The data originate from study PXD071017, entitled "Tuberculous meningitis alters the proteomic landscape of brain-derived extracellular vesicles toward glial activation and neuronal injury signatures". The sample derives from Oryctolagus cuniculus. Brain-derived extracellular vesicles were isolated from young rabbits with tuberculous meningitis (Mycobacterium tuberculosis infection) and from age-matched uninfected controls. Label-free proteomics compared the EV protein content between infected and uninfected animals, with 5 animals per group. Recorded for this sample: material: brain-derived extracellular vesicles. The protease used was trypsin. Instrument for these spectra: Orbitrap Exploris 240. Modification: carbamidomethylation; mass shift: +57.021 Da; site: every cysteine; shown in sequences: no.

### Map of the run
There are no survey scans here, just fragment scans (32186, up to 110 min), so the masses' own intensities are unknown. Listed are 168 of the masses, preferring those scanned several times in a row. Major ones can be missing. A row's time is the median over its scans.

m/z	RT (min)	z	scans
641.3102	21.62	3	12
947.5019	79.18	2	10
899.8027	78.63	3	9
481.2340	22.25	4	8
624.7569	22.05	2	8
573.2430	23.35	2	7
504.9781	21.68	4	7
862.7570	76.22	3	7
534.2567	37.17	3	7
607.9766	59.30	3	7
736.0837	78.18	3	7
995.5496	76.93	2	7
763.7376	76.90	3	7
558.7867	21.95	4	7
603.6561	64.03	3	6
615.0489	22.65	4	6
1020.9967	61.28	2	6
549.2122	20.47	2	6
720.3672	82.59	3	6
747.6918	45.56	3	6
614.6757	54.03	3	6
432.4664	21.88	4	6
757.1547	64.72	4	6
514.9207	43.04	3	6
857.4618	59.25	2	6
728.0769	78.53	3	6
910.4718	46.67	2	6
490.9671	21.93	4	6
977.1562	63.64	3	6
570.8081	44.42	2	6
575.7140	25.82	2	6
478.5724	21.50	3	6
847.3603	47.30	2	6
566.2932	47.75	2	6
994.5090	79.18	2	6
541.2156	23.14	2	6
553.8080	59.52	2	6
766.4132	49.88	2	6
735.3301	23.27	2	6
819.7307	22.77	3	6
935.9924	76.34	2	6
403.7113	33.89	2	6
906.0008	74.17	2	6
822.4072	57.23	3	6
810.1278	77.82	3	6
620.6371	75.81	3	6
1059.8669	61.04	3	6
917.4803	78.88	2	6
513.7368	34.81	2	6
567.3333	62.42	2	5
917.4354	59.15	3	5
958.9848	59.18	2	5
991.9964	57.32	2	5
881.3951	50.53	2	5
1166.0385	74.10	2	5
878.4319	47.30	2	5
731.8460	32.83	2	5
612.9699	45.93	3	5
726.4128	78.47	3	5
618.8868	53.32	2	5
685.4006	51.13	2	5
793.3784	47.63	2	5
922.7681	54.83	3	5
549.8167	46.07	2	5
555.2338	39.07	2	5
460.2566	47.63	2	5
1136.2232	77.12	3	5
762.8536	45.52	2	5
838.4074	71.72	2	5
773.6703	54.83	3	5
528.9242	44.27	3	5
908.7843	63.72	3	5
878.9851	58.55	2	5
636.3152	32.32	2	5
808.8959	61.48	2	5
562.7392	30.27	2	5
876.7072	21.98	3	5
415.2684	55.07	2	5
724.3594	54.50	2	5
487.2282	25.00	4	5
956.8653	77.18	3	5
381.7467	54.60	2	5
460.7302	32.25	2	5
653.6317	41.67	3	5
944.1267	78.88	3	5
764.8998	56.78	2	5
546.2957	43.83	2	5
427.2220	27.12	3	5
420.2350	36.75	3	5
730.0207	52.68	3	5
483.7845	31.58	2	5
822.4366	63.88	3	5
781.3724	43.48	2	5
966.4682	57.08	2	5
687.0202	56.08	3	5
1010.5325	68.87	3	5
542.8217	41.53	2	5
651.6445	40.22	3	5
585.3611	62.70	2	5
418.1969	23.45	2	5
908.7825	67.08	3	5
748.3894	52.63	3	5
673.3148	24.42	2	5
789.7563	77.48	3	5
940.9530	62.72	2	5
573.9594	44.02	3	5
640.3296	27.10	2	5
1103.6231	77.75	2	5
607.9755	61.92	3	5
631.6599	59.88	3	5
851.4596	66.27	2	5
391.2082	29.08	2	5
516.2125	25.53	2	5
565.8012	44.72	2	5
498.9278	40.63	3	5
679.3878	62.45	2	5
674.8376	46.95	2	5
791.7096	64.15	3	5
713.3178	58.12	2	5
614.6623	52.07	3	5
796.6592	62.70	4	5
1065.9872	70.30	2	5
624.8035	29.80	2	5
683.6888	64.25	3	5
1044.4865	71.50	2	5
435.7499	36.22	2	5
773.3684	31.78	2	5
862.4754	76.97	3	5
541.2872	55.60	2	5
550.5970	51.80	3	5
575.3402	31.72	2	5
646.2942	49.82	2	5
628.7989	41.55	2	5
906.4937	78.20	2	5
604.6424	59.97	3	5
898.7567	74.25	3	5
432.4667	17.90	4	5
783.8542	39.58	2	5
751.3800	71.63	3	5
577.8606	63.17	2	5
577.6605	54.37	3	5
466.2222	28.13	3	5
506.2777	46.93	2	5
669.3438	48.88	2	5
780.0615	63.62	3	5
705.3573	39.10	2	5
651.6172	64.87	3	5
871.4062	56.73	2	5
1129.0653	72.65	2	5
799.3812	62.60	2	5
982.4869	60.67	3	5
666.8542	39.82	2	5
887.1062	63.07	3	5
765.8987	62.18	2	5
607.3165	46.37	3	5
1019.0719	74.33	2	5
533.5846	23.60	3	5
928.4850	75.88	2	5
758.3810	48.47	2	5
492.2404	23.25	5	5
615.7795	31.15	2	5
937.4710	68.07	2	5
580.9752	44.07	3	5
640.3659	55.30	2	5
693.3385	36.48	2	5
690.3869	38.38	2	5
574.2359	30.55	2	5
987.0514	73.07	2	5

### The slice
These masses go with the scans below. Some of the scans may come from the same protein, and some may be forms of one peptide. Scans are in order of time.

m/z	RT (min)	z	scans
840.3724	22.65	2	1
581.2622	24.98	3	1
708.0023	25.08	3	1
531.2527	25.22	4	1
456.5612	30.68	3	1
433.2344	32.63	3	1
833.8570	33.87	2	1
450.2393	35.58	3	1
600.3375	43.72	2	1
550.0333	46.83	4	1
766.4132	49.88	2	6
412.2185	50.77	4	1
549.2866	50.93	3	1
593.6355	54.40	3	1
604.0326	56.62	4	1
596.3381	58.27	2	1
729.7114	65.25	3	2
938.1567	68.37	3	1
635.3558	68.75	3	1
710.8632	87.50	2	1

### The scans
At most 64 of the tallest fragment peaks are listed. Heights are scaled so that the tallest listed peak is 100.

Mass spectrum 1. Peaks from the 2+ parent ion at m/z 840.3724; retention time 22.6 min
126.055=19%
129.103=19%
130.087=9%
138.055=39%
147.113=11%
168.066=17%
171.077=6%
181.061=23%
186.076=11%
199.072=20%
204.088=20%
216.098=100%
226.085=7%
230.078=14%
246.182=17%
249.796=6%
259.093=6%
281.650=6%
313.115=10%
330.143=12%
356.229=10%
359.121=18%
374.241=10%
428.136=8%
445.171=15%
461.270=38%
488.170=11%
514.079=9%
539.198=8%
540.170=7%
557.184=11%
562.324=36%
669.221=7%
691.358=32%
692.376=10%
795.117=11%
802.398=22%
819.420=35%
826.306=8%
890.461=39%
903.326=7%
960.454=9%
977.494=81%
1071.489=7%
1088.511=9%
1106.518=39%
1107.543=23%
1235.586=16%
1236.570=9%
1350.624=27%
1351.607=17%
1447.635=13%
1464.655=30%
Fragment assignments:
| m/z | ion |
|---|---|
| 147.113 | y(1) |
| 246.182 | y(2) |
| 374.241 | y(3) |
| 461.270 | y(4) |
| 562.324 | y(5) |
| 691.358 | y(6) |
| 819.420 | y(7) |
| 890.461 | y(8) |
| 977.494 | y(9) |
| 1106.518 | y(10) |
| 1235.586 | y(11) |
| 1350.624 | y(12) |
| 1464.655 | y(13) |
| 216.098 | b(2) |
| 330.143 | b(3) |
| 445.171 | b(4) |
| 129.103 | y(1)-18 |
| 130.087 | y(1)-17 |
| 356.229 | y(3)-18 |
| 802.398 | y(7)-17 |
| 960.454 | y(9)-17 |
| 1088.511 | y(10)-18 |
| 1447.635 | y(13)-17 |
| 199.072 | b(2)-17 |
| 313.115 | b(3)-17 |
| 428.136 | b(4)-17 |
| 557.184 | b(5)-17 |
| 230.078 | internal ND |
| 259.093 | internal EE |
| 359.121 | internal NDE |
Best candidate: SQNDEESAQETSQVK
Probability correct: 0.99
Source protein: Mono-ADP ribosylhydrolase 2 (MACROD2, A0A5F9CG70)

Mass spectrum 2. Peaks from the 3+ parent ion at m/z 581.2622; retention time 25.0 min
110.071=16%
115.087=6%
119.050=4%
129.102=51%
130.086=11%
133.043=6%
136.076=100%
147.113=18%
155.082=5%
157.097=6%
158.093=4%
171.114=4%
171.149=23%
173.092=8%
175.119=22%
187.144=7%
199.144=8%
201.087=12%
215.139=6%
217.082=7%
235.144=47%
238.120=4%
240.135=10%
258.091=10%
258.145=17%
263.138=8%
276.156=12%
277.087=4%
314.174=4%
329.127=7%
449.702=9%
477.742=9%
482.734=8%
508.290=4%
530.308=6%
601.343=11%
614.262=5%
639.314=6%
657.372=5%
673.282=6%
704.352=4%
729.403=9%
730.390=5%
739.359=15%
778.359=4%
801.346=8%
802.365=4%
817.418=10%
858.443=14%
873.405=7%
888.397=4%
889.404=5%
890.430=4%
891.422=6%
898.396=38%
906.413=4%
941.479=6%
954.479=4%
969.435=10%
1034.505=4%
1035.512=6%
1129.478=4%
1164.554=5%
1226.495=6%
Fragment assignments:
| m/z | ion |
|---|---|
| 175.119 | y(1) |
| 673.282 | y(6) |
| 801.346 | y(8) |
| 898.396 | y(9) |
| 449.702 | y(9)(2+) |
| 969.435 | y(10) |
| 1129.478 | y(11) |
| 199.144 | b(2) |
| 158.093 | y(1)-17 |
| 171.149 | a(2) |
| 329.127 | internal PCA |
| 110.071 | imm H |
| 133.043 | imm C(cam) |
Best candidate: VVSETPCAPGASCGGHR
Probability correct: 0.99
Source protein: Plexin-B1 (PLXNB1, G1SGF5)
Likely also present: GVM[Oxidation]EQANLQR [z=2] - b(2) 157.097, y(4) 530.308, y(5) 601.343, y(6) 729.403, y(7) 858.443

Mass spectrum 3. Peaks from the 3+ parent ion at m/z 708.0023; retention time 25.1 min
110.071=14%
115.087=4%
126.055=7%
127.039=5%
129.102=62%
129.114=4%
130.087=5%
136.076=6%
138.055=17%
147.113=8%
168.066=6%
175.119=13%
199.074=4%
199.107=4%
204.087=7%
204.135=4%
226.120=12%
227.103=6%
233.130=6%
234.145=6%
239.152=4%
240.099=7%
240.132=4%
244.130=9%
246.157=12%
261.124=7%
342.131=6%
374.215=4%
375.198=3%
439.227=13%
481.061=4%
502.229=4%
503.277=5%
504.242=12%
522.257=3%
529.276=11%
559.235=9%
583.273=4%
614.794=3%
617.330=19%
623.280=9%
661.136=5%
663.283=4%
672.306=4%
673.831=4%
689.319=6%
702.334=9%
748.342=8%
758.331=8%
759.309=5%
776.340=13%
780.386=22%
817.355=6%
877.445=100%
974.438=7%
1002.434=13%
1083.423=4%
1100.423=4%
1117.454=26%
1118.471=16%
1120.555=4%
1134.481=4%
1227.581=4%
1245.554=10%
Fragment assignments:
| m/z | ion |
|---|---|
| 175.119 | y(1) |
| 246.157 | y(2) |
| 375.198 | y(3) |
| 504.242 | y(4) |
| 617.330 | y(5) |
| 780.386 | y(6) |
| 877.445 | y(7) |
| 439.227 | y(7)(2+) |
| 503.277 | y(8)(2+) |
| 1120.555 | y(9) |
| 673.831 | y(11)(2+) |
| 529.276 | b(4) |
| 776.340 | b(6) |
| 1002.434 | b(8) |
| 1117.454 | b(9) |
| 559.235 | b(9)(2+) |
| 1245.554 | b(10) |
| 623.280 | b(10)(2+) |
| 974.438 | b(16)(2+) |
| 758.331 | b(6)-18 |
| 759.309 | b(6)-17 |
| 1100.423 | b(9)-17 |
| 663.283 | b(11)-17(2+) |
| 748.342 | a(6) |
| 702.334 | precursor-17(3+) |
| 199.107 | internal PE-28 |
| 227.103 | internal PE |
| 233.130 | internal PY-28 |
| 244.130 | internal DK |
| 261.124 | internal PY |
| 342.131 | internal PED |
| 129.114 | imm R |
| 136.076 | imm Y |
Best candidate: KREDCSPEDKPYIEEAR
Probability correct: 0.99
Source protein: Carboxymethylenebutenolidase homolog (CMBL, G1SQA1)

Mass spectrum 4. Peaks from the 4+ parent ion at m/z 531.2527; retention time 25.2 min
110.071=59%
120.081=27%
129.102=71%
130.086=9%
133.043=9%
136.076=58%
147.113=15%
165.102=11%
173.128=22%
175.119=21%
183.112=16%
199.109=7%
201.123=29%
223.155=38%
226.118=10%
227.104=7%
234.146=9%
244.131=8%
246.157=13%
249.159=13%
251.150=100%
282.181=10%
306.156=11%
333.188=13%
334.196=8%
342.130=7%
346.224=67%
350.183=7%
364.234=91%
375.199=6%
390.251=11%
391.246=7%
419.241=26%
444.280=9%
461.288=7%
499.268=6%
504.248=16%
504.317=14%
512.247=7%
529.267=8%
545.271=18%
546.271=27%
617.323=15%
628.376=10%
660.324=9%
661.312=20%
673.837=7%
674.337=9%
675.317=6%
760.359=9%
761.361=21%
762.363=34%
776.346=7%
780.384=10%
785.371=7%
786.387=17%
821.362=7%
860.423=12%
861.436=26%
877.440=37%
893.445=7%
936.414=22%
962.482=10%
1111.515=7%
Same neutral mass as scan 3, in a different charge state and at about the same time. The peaks in common include that scan's y(1), y(2), y(3), y(4), y(5), y(6), y(7) and y(11)(2+).
Fragment assignments:
| m/z | ion |
|---|---|
| 175.119 | y(1) |
| 246.157 | y(2) |
| 375.199 | y(3) |
| 504.248 | y(4) |
| 617.323 | y(5) |
| 780.384 | y(6) |
| 877.440 | y(7) |
| 673.837 | y(11)(2+) |
| 529.267 | b(4) |
| 776.346 | b(6) |
| 762.363 | y(6)-18 |
| 860.423 | y(7)-17 |
| 512.247 | b(4)-17 |
| 342.130 | internal PED |
| 133.043 | imm C(cam) |
| 136.076 | imm Y |
| 674.337 | y(11)(2+)+i |
Best candidate: KREDCSPEDKPYIEEAR
Probability correct: 0.99
Source protein: Carboxymethylenebutenolidase homolog (CMBL, G1SQA1)

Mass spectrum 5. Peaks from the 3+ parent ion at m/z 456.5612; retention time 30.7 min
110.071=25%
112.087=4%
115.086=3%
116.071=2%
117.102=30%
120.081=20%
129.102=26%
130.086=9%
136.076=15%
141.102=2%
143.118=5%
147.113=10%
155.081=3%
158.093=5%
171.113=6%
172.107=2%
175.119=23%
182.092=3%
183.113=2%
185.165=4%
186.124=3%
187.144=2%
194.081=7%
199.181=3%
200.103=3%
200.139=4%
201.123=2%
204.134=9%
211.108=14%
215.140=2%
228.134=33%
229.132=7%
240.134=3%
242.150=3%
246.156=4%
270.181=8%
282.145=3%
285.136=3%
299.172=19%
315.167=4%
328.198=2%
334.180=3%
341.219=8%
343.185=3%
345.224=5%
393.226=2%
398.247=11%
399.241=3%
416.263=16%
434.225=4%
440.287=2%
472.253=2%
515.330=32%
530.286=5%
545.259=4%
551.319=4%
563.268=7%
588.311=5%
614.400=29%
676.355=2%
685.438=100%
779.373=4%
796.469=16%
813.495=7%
Fragment assignments:
| m/z | ion |
|---|---|
| 147.113 | y(1) |
| 204.134 | y(2) |
| 434.225 | y(4) |
| 563.268 | y(5) |
| 676.355 | y(6) |
| 315.167 | b(3) |
| 129.102 | y(1)-18 |
| 130.086 | y(1)-17 |
| 186.124 | y(2)-18 |
| 545.259 | y(5)-18 |
| 240.134 | b(2)-18 |
| 120.081 | imm F |
Best candidate: EKGEFTIETEGK
Probability correct: 0.90
Source protein: Glycine--tRNA ligase (GARS1, G1SNM1)
Likely also present: VQAVVAVAR [z=2] - y(1) 175.119, b(2) 228.134, y(2) 246.156, b(3) 299.172, y(3) 345.224, y(4) 416.263, y(5) 515.330, y(6) 614.400, y(7) 685.438, y(8) 813.495

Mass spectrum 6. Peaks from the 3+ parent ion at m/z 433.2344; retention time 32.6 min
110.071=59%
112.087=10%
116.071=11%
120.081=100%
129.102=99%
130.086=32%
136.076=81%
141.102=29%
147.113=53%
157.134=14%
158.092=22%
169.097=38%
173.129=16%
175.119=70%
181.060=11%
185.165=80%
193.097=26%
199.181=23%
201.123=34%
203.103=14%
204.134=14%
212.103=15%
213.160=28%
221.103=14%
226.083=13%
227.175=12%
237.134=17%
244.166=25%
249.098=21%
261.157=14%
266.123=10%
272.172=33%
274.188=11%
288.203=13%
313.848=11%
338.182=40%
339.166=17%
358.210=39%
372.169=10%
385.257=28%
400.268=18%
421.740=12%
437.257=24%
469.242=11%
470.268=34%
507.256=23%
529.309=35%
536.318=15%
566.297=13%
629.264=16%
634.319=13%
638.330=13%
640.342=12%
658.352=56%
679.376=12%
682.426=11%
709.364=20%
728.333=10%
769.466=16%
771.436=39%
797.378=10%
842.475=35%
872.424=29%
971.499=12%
Fragment assignments:
| m/z | ion |
|---|---|
| 147.113 | y(1) |
| 261.157 | y(2) |
| 358.210 | y(3) |
| 634.319 | y(5) |
| 201.123 | b(2) |
| 338.182 | b(3) |
| 437.257 | b(4) |
| 536.318 | b(5) |
| 129.102 | y(1)-18 |
| 130.086 | y(1)-17 |
| 469.242 | y(4)-18 |
| 173.129 | a(2) |
| 110.071 | imm H |
| 120.081 | imm F |
Best candidate: TVHVVQFEPNK
Probability correct: 0.99
Source protein: Glycine--tRNA ligase (GARS1, G1SNM1)

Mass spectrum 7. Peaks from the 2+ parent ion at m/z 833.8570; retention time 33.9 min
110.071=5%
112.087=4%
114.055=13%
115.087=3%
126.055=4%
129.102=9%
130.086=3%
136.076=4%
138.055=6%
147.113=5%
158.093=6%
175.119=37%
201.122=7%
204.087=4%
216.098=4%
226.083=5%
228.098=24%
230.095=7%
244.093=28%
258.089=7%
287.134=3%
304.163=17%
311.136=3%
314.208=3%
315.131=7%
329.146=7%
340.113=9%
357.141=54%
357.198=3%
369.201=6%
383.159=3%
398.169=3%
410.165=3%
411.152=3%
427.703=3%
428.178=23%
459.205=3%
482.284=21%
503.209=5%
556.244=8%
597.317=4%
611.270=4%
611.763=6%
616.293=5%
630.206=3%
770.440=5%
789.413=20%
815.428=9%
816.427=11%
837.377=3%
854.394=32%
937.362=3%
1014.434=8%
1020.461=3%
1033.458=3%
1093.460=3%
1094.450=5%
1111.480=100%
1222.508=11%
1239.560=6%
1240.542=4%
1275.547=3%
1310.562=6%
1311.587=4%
Fragment assignments:
| m/z | ion |
|---|---|
| 175.119 | y(1) |
| 369.201 | y(3) |
| 482.284 | y(4) |
| 597.317 | y(5) |
| 854.394 | y(7) |
| 427.703 | y(7)(2+) |
| 1014.434 | y(8) |
| 1111.480 | y(9) |
| 1310.562 | y(11) |
| 114.055 | b(1) |
| 228.098 | b(2) |
| 357.141 | b(3) |
| 428.178 | b(4) |
| 556.244 | b(5) |
| 158.093 | y(1)-17 |
| 837.377 | y(7)-17 |
| 1093.460 | y(9)-18 |
| 1094.450 | y(9)-17 |
| 1222.508 | y(10)-17 |
| 611.270 | y(10)-18(2+) |
| 611.763 | y(10)-17(2+) |
| 340.113 | b(3)-17 |
| 410.165 | b(4)-18 |
| 411.152 | b(4)-17 |
| 329.146 | a(3) |
| 216.098 | internal NE-28 |
| 226.083 | internal NE-18 |
| 230.095 | internal PC-28 |
| 244.093 | internal NE |
| 258.089 | internal PC |
| 315.131 | internal NEA |
| 630.206 | internal PCPCD |
| 110.071 | imm H |
| 112.087 | imm R-17 |
Best candidate: [Acetyl]-ANEAQPCPCDIGHR
Probability correct: 0.99
Source protein: Carboxymethylenebutenolidase homolog (CMBL, G1SQA1)

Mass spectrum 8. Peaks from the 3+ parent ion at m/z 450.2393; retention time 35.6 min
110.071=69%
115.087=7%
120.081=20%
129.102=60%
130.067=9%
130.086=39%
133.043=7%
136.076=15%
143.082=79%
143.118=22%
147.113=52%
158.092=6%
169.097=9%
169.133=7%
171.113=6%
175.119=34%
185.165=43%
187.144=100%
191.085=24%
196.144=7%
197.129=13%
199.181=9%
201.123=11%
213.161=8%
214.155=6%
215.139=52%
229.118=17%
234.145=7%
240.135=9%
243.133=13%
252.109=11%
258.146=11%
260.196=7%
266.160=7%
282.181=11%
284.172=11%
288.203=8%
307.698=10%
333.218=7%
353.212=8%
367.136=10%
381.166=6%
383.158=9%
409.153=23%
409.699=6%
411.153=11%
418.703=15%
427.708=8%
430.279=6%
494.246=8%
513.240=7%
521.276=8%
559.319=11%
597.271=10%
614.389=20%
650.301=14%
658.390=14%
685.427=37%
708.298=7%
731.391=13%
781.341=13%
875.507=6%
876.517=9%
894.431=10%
Fragment assignments:
| m/z | ion |
|---|---|
| 147.113 | y(1) |
| 284.172 | y(2) |
| 513.240 | y(4) |
| 650.301 | y(5) |
| 781.341 | y(6) |
| 894.431 | y(7) |
| 213.161 | b(2) |
| 129.102 | y(1)-18 |
| 130.086 | y(1)-17 |
| 266.160 | y(2)-18 |
| 185.165 | a(2) |
| 367.136 | internal HND |
| 110.071 | imm H |
Best candidate: LVELLMHNDHK
Probability correct: 0.99
Source protein: Importin subunit alpha (KPNA6, G1TE61)

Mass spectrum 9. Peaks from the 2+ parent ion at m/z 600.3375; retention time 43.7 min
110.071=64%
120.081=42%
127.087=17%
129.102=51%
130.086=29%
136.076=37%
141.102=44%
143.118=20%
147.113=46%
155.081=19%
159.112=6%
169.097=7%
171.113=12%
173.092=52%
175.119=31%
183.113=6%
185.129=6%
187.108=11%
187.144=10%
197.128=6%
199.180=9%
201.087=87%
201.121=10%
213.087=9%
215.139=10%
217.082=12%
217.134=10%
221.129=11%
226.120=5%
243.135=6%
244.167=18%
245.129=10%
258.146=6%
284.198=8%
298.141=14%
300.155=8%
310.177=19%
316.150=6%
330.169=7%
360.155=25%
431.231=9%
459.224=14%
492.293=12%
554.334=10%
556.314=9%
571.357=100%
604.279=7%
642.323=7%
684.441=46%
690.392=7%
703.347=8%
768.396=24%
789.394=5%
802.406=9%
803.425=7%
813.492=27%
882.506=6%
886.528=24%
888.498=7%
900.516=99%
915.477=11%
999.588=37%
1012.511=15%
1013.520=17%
Fragment assignments:
| m/z | ion |
|---|---|
| 175.119 | y(1) |
| 571.357 | y(5) |
| 684.441 | y(6) |
| 900.516 | y(8) |
| 999.588 | y(9) |
| 201.087 | b(2) |
| 300.155 | b(3) |
| 554.334 | y(5)-17 |
| 882.506 | y(8)-18 |
| 173.092 | a(2) |
| 298.141 | internal EVS-18 |
| 316.150 | internal EVS |
Best candidate: AEVSELPTVVR
Probability correct: 0.99
Source protein: Glycine--tRNA ligase (GARS1, G1SNM1)

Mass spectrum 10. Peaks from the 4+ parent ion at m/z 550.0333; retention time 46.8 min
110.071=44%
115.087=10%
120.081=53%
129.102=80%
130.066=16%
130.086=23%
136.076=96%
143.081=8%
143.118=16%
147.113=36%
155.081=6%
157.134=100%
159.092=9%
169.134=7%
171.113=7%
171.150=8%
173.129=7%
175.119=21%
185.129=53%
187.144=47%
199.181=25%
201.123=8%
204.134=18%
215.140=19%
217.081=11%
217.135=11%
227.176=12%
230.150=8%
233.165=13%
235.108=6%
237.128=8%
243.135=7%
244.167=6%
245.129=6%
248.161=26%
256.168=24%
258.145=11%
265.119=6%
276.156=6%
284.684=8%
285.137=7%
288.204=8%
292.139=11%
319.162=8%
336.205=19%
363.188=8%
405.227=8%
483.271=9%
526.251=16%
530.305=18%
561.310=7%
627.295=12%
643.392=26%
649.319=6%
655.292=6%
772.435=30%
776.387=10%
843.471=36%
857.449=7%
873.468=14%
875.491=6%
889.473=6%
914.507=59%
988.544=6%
Fragment assignments:
| m/z | ion |
|---|---|
| 147.113 | y(1) |
| 248.161 | y(2) |
| 363.188 | y(3) |
| 526.251 | y(4) |
| 627.295 | y(5) |
| 336.205 | b(3) |
| 483.271 | b(4) |
| 129.102 | y(1)-18 |
| 130.086 | y(1)-17 |
| 230.150 | y(2)-18 |
| 649.319 | y(10)-18(2+) |
| 171.150 | a(2) |
| 110.071 | imm H |
| 120.081 | imm F |
| 136.076 | imm Y |
| 159.092 | imm W |
Best candidate: VVHFLGQTKPWNYTYDTK
Probability correct: 0.90
Source protein: Glycogenin-1 (GYG1, P13280)
Likely also present: ALAAELNQLR [z=2] - y(1) 175.119, b(2) 185.129, b(3) 256.168, y(2) 288.204, y(4) 530.305, y(5) 643.392, y(6) 772.435, y(7) 843.471, y(8) 914.507

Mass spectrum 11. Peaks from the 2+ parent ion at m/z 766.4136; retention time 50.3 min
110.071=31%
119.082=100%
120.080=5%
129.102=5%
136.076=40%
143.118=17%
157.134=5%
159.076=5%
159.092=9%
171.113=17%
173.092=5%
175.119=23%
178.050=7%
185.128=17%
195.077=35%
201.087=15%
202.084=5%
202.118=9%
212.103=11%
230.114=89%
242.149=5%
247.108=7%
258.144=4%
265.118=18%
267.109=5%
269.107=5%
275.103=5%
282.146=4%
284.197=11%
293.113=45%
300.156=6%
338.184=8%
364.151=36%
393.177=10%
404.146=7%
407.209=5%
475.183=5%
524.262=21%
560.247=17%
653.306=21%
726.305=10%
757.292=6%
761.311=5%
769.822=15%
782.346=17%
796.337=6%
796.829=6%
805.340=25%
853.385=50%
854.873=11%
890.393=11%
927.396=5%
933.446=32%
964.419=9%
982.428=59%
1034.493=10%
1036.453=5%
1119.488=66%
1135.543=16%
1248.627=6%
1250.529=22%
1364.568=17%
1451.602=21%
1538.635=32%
Fragment assignments:
| m/z | ion |
|---|---|
| 175.119 | y(1) |
| 407.209 | y(3) |
| 933.446 | y(8) |
| 1034.493 | y(9) |
| 1135.543 | y(10) |
| 1248.627 | y(11) |
| 185.128 | b(2) |
| 284.197 | b(3) |
| 157.134 | a(2) |
Best candidate: LAVLTTPQVSDTMR
Probability correct: 0.90
Source protein: Glycogenin-1 (GYG1, P13280)

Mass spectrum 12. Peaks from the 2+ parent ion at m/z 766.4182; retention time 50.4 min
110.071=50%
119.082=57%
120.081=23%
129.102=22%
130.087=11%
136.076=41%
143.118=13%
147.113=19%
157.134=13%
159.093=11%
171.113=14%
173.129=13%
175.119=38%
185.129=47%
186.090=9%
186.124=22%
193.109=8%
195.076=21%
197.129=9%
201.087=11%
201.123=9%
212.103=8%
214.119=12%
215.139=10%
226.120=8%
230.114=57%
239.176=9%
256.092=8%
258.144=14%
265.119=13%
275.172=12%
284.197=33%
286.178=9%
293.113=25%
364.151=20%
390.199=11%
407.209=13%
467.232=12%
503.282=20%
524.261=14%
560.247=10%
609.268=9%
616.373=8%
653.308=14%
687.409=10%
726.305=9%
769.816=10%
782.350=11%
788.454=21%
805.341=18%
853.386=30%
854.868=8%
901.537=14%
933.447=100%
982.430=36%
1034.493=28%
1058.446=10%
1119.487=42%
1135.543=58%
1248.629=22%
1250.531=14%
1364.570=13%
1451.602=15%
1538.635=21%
Same precursor as scan 11 and at about the same time. Shared peaks include scan 11's b(2), b(3), y(1), y(3), y(8), y(9), y(10) and y(11).
Fragment assignments:
| m/z | ion |
|---|---|
| 175.119 | y(1) |
| 407.209 | y(3) |
| 609.268 | y(5) |
| 933.447 | y(8) |
| 467.232 | y(8)(2+) |
| 1034.493 | y(9) |
| 1135.543 | y(10) |
| 1248.629 | y(11) |
| 185.129 | b(2) |
| 284.197 | b(3) |
| 157.134 | a(2) |
Best candidate: LAVLTTPQVSDTMR
Probability correct: 0.90
Source protein: Glycogenin-1 (GYG1, P13280)
Likely also present: GSEGDGQITAILDQK [z=2] - y(1) 147.113, y(2) 275.172, y(3) 390.199, y(4) 503.282, y(6) 687.409, y(7) 788.454, y(8) 901.537

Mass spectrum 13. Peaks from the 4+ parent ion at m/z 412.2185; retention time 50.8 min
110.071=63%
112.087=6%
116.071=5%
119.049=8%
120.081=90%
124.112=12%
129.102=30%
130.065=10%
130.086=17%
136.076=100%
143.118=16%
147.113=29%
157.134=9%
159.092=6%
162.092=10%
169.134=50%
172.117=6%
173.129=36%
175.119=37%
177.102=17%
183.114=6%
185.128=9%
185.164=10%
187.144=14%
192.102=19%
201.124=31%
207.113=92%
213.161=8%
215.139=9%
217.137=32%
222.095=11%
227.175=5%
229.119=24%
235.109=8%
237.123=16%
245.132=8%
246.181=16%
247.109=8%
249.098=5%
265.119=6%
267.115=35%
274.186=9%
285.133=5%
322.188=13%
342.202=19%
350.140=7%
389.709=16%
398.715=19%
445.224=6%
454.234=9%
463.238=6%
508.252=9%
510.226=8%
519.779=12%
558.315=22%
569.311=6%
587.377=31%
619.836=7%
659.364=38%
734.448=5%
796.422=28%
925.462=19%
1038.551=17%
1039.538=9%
Fragment assignments:
| m/z | ion |
|---|---|
| 175.119 | y(1) |
| 274.186 | y(2) |
| 558.315 | y(4) |
| 659.364 | y(5) |
| 796.422 | y(6) |
| 398.715 | y(6)(2+) |
| 925.462 | y(7) |
| 463.238 | y(7)(2+) |
| 1038.551 | y(8) |
| 519.779 | y(8)(2+) |
| 569.311 | y(9)(2+) |
| 619.836 | y(10)(2+) |
| 245.132 | b(2) |
| 389.709 | y(6)-18(2+) |
| 454.234 | y(7)-18(2+) |
| 217.137 | a(2) |
| 173.129 | internal TV-28 |
| 183.114 | internal TV-18 |
| 185.164 | internal VL-28 |
| 201.124 | internal TV |
| 213.161 | internal VL |
| 237.123 | internal YT-28 |
| 247.109 | internal YT-18 |
| 265.119 | internal YT |
| 285.133 | internal FH |
| 342.202 | internal VLE |
| 110.071 | imm H |
| 112.087 | imm R-17 |
| 120.081 | imm F |
| 136.076 | imm Y |
Best candidate: IMYTVLEHTFHVR
Probability correct: 0.99
Source protein: Glycine--tRNA ligase (GARS1, G1SNM1)

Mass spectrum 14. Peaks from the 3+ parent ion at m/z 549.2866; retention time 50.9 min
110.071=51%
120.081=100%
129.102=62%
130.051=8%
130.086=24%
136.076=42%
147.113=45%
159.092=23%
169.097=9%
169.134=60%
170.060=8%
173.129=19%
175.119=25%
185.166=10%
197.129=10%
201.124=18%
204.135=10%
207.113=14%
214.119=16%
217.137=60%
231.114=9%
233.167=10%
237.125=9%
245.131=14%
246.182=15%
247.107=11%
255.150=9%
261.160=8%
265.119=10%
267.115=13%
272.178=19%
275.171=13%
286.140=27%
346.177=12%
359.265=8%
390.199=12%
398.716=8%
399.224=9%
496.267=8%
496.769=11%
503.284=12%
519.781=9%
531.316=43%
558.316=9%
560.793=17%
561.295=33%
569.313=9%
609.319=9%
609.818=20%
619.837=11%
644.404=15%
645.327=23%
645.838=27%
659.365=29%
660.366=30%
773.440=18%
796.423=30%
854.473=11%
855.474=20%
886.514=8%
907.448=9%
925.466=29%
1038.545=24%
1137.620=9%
Same neutral mass as scan 13, at another charge and at about the same time. Recurring here: that scan's y(5), y(6), y(6)(2+), y(7), y(8), y(8)(2+), y(9)(2+) and y(10)(2+).
Fragment assignments:
| m/z | ion |
|---|---|
| 175.119 | y(1) |
| 558.316 | y(4) |
| 659.365 | y(5) |
| 796.423 | y(6) |
| 398.716 | y(6)(2+) |
| 925.466 | y(7) |
| 1038.545 | y(8) |
| 519.781 | y(8)(2+) |
| 1137.620 | y(9) |
| 569.313 | y(9)(2+) |
| 619.837 | y(10)(2+) |
| 245.131 | b(2) |
| 390.199 | y(6)-17(2+) |
| 907.448 | y(7)-18 |
| 217.137 | a(2) |
| 110.071 | imm H |
| 120.081 | imm F |
| 136.076 | imm Y |
Best candidate: IMYTVLEHTFHVR
Probability correct: 0.99
Source protein: Glycine--tRNA ligase (GARS1, G1SNM1)

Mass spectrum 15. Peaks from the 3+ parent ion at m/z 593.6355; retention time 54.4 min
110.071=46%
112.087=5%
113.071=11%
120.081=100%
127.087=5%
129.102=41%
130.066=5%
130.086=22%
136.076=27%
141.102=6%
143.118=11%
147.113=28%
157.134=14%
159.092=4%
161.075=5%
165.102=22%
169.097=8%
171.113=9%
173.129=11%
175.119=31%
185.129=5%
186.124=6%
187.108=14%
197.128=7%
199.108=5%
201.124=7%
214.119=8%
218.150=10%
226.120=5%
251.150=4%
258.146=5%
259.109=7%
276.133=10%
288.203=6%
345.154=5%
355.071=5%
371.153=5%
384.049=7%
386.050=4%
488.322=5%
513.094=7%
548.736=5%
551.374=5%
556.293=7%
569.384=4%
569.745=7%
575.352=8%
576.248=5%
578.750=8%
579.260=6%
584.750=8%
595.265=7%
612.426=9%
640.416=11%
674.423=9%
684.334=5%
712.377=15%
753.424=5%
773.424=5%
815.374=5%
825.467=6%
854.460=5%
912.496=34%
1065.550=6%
Fragment assignments:
| m/z | ion |
|---|---|
| 147.113 | y(1) |
| 218.150 | y(2) |
| 854.460 | y(7) |
| 276.133 | b(2) |
| 129.102 | y(1)-18 |
| 130.086 | y(1)-17 |
| 201.124 | y(2)-17 |
| 259.109 | b(2)-17 |
| 110.071 | imm H |
| 120.081 | imm F |
| 136.076 | imm Y |
Best candidate: FQNVADLHLCLYSAK
Probability correct: 0.90
Source protein: Glycine--tRNA ligase (GARS1, G1SNM1)

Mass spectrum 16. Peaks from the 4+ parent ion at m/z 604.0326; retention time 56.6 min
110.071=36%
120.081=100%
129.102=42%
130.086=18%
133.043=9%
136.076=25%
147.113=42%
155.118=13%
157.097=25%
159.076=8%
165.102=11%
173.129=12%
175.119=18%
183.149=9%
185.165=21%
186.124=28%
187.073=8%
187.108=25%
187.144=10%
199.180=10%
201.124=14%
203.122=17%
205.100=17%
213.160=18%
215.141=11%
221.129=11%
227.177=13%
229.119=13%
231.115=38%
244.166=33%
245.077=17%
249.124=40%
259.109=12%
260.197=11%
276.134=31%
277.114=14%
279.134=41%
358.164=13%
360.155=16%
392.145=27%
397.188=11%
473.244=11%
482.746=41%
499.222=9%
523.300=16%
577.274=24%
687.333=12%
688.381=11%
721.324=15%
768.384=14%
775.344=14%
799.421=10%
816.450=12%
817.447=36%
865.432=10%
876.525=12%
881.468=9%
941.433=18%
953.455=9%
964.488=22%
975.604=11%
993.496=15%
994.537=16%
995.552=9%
Fragment assignments:
| m/z | ion |
|---|---|
| 147.113 | y(1) |
| 244.166 | y(2) |
| 964.488 | y(8) |
| 482.746 | y(8)(2+) |
| 129.102 | y(1)-18 |
| 130.086 | y(1)-17 |
| 259.109 | b(2)-18 |
| 360.155 | b(3)-18 |
| 249.124 | a(2) |
| 721.324 | internal PNEKDH |
| 110.071 | imm H |
| 120.081 | imm F |
Best candidate: EFTMAEIEHFVDPNEKDHPK
Probability correct: 0.60
Source protein: Glycine--tRNA ligase (GARS1, G1SNM1), if the peptide is right

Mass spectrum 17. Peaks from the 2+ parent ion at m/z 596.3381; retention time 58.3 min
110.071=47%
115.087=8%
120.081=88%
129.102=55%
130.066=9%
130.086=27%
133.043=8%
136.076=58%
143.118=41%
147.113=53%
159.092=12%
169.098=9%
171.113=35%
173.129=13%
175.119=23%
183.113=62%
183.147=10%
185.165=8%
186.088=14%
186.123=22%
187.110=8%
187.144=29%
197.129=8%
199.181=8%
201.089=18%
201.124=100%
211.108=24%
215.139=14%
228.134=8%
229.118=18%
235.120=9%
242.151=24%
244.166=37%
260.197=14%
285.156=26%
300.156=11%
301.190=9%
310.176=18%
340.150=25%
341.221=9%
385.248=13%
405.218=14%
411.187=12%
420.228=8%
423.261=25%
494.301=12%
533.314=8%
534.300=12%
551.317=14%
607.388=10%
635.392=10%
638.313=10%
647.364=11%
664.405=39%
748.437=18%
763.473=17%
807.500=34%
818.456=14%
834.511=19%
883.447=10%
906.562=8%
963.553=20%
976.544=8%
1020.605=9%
Fragment assignments:
| m/z | ion |
|---|---|
| 147.113 | y(1) |
| 260.197 | y(2) |
| 423.261 | y(3) |
| 551.317 | y(4) |
| 664.405 | y(5) |
| 763.473 | y(6) |
| 834.511 | y(7) |
| 963.553 | y(8) |
| 229.118 | b(2) |
| 129.102 | y(1)-18 |
| 130.086 | y(1)-17 |
| 211.108 | b(2)-18 |
| 340.150 | b(3)-18 |
| 411.187 | b(4)-18 |
| 201.124 | a(2) |
| 300.156 | internal VEA |
| 341.221 | internal VLQ |
| 136.076 | imm Y |
Best candidate: EVEAVLQYLK
Probability correct: 0.90
Source protein: Carboxymethylenebutenolidase homolog (CMBL, G1SQA1)
Likely also present: VANVSLLALYK [z=2] - b(2) 171.113, b(3) 285.156, y(2) 310.176, y(4) 494.301, y(7) 807.500, y(8) 906.562, y(9) 1020.605

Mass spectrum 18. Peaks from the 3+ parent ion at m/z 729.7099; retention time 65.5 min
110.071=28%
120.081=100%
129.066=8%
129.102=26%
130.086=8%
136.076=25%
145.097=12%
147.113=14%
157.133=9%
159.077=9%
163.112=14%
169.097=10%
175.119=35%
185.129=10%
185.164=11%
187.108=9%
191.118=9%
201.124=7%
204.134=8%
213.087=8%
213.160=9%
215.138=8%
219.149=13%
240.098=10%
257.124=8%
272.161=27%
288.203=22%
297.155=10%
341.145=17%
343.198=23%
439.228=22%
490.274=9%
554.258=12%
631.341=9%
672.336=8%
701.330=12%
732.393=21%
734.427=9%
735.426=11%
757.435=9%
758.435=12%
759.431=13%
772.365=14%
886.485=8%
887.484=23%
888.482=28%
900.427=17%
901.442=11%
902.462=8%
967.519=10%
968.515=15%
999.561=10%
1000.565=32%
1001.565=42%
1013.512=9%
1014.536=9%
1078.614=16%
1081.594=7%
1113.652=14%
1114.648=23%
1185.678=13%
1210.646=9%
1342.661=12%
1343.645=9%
Fragment assignments:
| m/z | ion |
|---|---|
| 175.119 | y(1) |
| 288.203 | y(2) |
| 631.341 | y(5) |
| 732.393 | y(6) |
| 888.482 | y(8) |
| 213.160 | b(2) |
| 185.164 | a(2) |
| 110.071 | imm H |
| 120.081 | imm F |
Best candidate: VLIMHGGLFSEDGVTLDDIR
Probability correct: 0.90
Source protein: Serine/threonine-protein phosphatase (PPP5C, G1TMD8)

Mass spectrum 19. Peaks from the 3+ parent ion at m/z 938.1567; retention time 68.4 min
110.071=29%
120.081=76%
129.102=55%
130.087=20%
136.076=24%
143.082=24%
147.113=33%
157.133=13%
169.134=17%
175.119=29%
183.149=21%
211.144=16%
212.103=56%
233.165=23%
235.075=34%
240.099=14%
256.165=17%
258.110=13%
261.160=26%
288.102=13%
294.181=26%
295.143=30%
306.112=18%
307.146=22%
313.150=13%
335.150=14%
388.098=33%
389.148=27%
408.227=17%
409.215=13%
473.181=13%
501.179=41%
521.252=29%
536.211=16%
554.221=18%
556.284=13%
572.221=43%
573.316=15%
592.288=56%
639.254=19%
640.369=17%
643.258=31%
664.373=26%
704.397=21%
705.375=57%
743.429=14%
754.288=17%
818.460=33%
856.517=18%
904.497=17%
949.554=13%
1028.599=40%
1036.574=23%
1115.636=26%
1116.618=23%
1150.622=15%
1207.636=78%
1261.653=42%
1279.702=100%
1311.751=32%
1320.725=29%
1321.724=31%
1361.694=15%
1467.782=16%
Fragment assignments:
| m/z | ion |
|---|---|
| 147.113 | y(1) |
| 704.397 | y(6) |
| 1279.702 | y(11) |
| 212.103 | b(2) |
| 313.150 | b(3) |
| 904.497 | b(8) |
| 129.102 | y(1)-18 |
| 130.087 | y(1)-17 |
| 295.143 | b(3)-18 |
| 408.227 | b(4)-18 |
| 110.071 | imm H |
| 120.081 | imm F |
Best candidate: NPTLFIFAENDSAIPLEHVSQLTQK
Probability correct: 0.90
Source protein: Carboxymethylenebutenolidase homolog (CMBL, G1SQA1)

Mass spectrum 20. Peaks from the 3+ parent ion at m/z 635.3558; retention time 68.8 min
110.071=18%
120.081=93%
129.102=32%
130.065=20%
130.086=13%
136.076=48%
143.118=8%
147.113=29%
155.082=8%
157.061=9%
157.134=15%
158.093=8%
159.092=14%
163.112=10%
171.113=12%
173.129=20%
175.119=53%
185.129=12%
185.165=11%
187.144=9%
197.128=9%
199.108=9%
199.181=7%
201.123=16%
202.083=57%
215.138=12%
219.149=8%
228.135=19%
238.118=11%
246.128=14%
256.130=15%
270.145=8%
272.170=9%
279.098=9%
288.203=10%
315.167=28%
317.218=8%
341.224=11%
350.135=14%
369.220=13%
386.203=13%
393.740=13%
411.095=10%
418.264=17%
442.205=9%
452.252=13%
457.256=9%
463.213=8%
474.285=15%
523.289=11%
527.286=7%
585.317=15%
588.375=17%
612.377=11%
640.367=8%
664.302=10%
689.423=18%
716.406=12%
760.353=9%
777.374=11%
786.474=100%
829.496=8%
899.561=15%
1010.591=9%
Fragment assignments: no ion series assigned
Best candidate: unidentified

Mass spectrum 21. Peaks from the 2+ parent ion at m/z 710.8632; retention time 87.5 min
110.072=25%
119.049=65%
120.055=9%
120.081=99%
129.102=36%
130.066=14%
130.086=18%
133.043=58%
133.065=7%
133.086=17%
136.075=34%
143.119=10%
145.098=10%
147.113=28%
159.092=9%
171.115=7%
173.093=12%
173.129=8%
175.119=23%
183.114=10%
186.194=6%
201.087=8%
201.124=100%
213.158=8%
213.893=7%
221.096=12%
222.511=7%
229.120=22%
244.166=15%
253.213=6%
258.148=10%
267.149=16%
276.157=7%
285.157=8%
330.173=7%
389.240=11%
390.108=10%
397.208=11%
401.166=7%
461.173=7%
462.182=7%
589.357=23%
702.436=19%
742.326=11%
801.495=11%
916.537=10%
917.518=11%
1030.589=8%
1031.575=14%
Fragment assignments:
| m/z | ion |
|---|---|
| 147.113 | y(1) |
| 276.157 | y(2) |
| 389.240 | y(3) |
| 589.357 | y(5) |
| 258.148 | b(2) |
| 129.102 | y(1)-18 |
| 130.086 | y(1)-17 |
Best candidate: KENSTGNTSLLEK
Probability correct: 0.80
Source protein: Nucleolar protein 8 (NOL8, A0A5F9DGY9), if the peptide is right

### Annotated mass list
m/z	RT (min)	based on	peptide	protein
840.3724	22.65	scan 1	SQNDEESAQETSQVK	MACROD2
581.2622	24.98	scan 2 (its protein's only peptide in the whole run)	VVSETPCAPGASCGGHR	PLXNB1 (rests on one peptide)
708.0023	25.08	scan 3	KREDCSPEDKPYIEEAR	CMBL
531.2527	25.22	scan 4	KREDCSPEDKPYIEEAR	CMBL
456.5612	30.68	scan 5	EKGEFTIETEGK	GARS1
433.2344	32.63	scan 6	TVHVVQFEPNK	GARS1
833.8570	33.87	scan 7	[Acetyl]-ANEAQPCPCDIGHR	CMBL
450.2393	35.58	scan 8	LVELLMHNDHK	KPNA6
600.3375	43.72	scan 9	AEVSELPTVVR	GARS1
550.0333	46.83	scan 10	VVHFLGQTKPWNYTYDTK	GYG1
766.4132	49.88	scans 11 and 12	LAVLTTPQVSDTMR	GYG1
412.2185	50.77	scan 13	IMYTVLEHTFHVR	GARS1
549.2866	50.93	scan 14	IMYTVLEHTFHVR	GARS1
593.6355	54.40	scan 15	FQNVADLHLCLYSAK	GARS1
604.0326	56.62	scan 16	EFTMAEIEHFVDPNEKDHPK (uncertain)	GARS1, if the peptide is right
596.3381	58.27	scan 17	EVEAVLQYLK	CMBL
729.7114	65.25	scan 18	VLIMHGGLFSEDGVTLDDIR	PPP5C
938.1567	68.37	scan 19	NPTLFIFAENDSAIPLEHVSQLTQK	CMBL
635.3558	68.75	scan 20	unassigned	-
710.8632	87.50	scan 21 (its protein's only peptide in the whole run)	KENSTGNTSLLEK (uncertain)	NOL8, if the peptide is right (rests on one peptide)

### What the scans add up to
- Scans 3, 4, 7, 17 and 19: 4 peptides of Carboxymethylenebutenolidase homolog (CMBL, G1SQA1). These scans cover residues 2-15, 109-118, 169-193 and 218-234 of its 245 residues.
- Scans 5, 6, 9, 13, 14 and 15: 5 peptides of Glycine--tRNA ligase (GARS1, G1SNM1). These scans cover residues 311-325, 437-447, 482-493, 530-542 and 643-653 of its 685 residues. Scan 16 may belong here too.
- Scans 10, 11 and 12: 2 peptides of Glycogenin-1 (GYG1, P13280). These scans cover residues 35-48 and 210-227 of its 333 residues.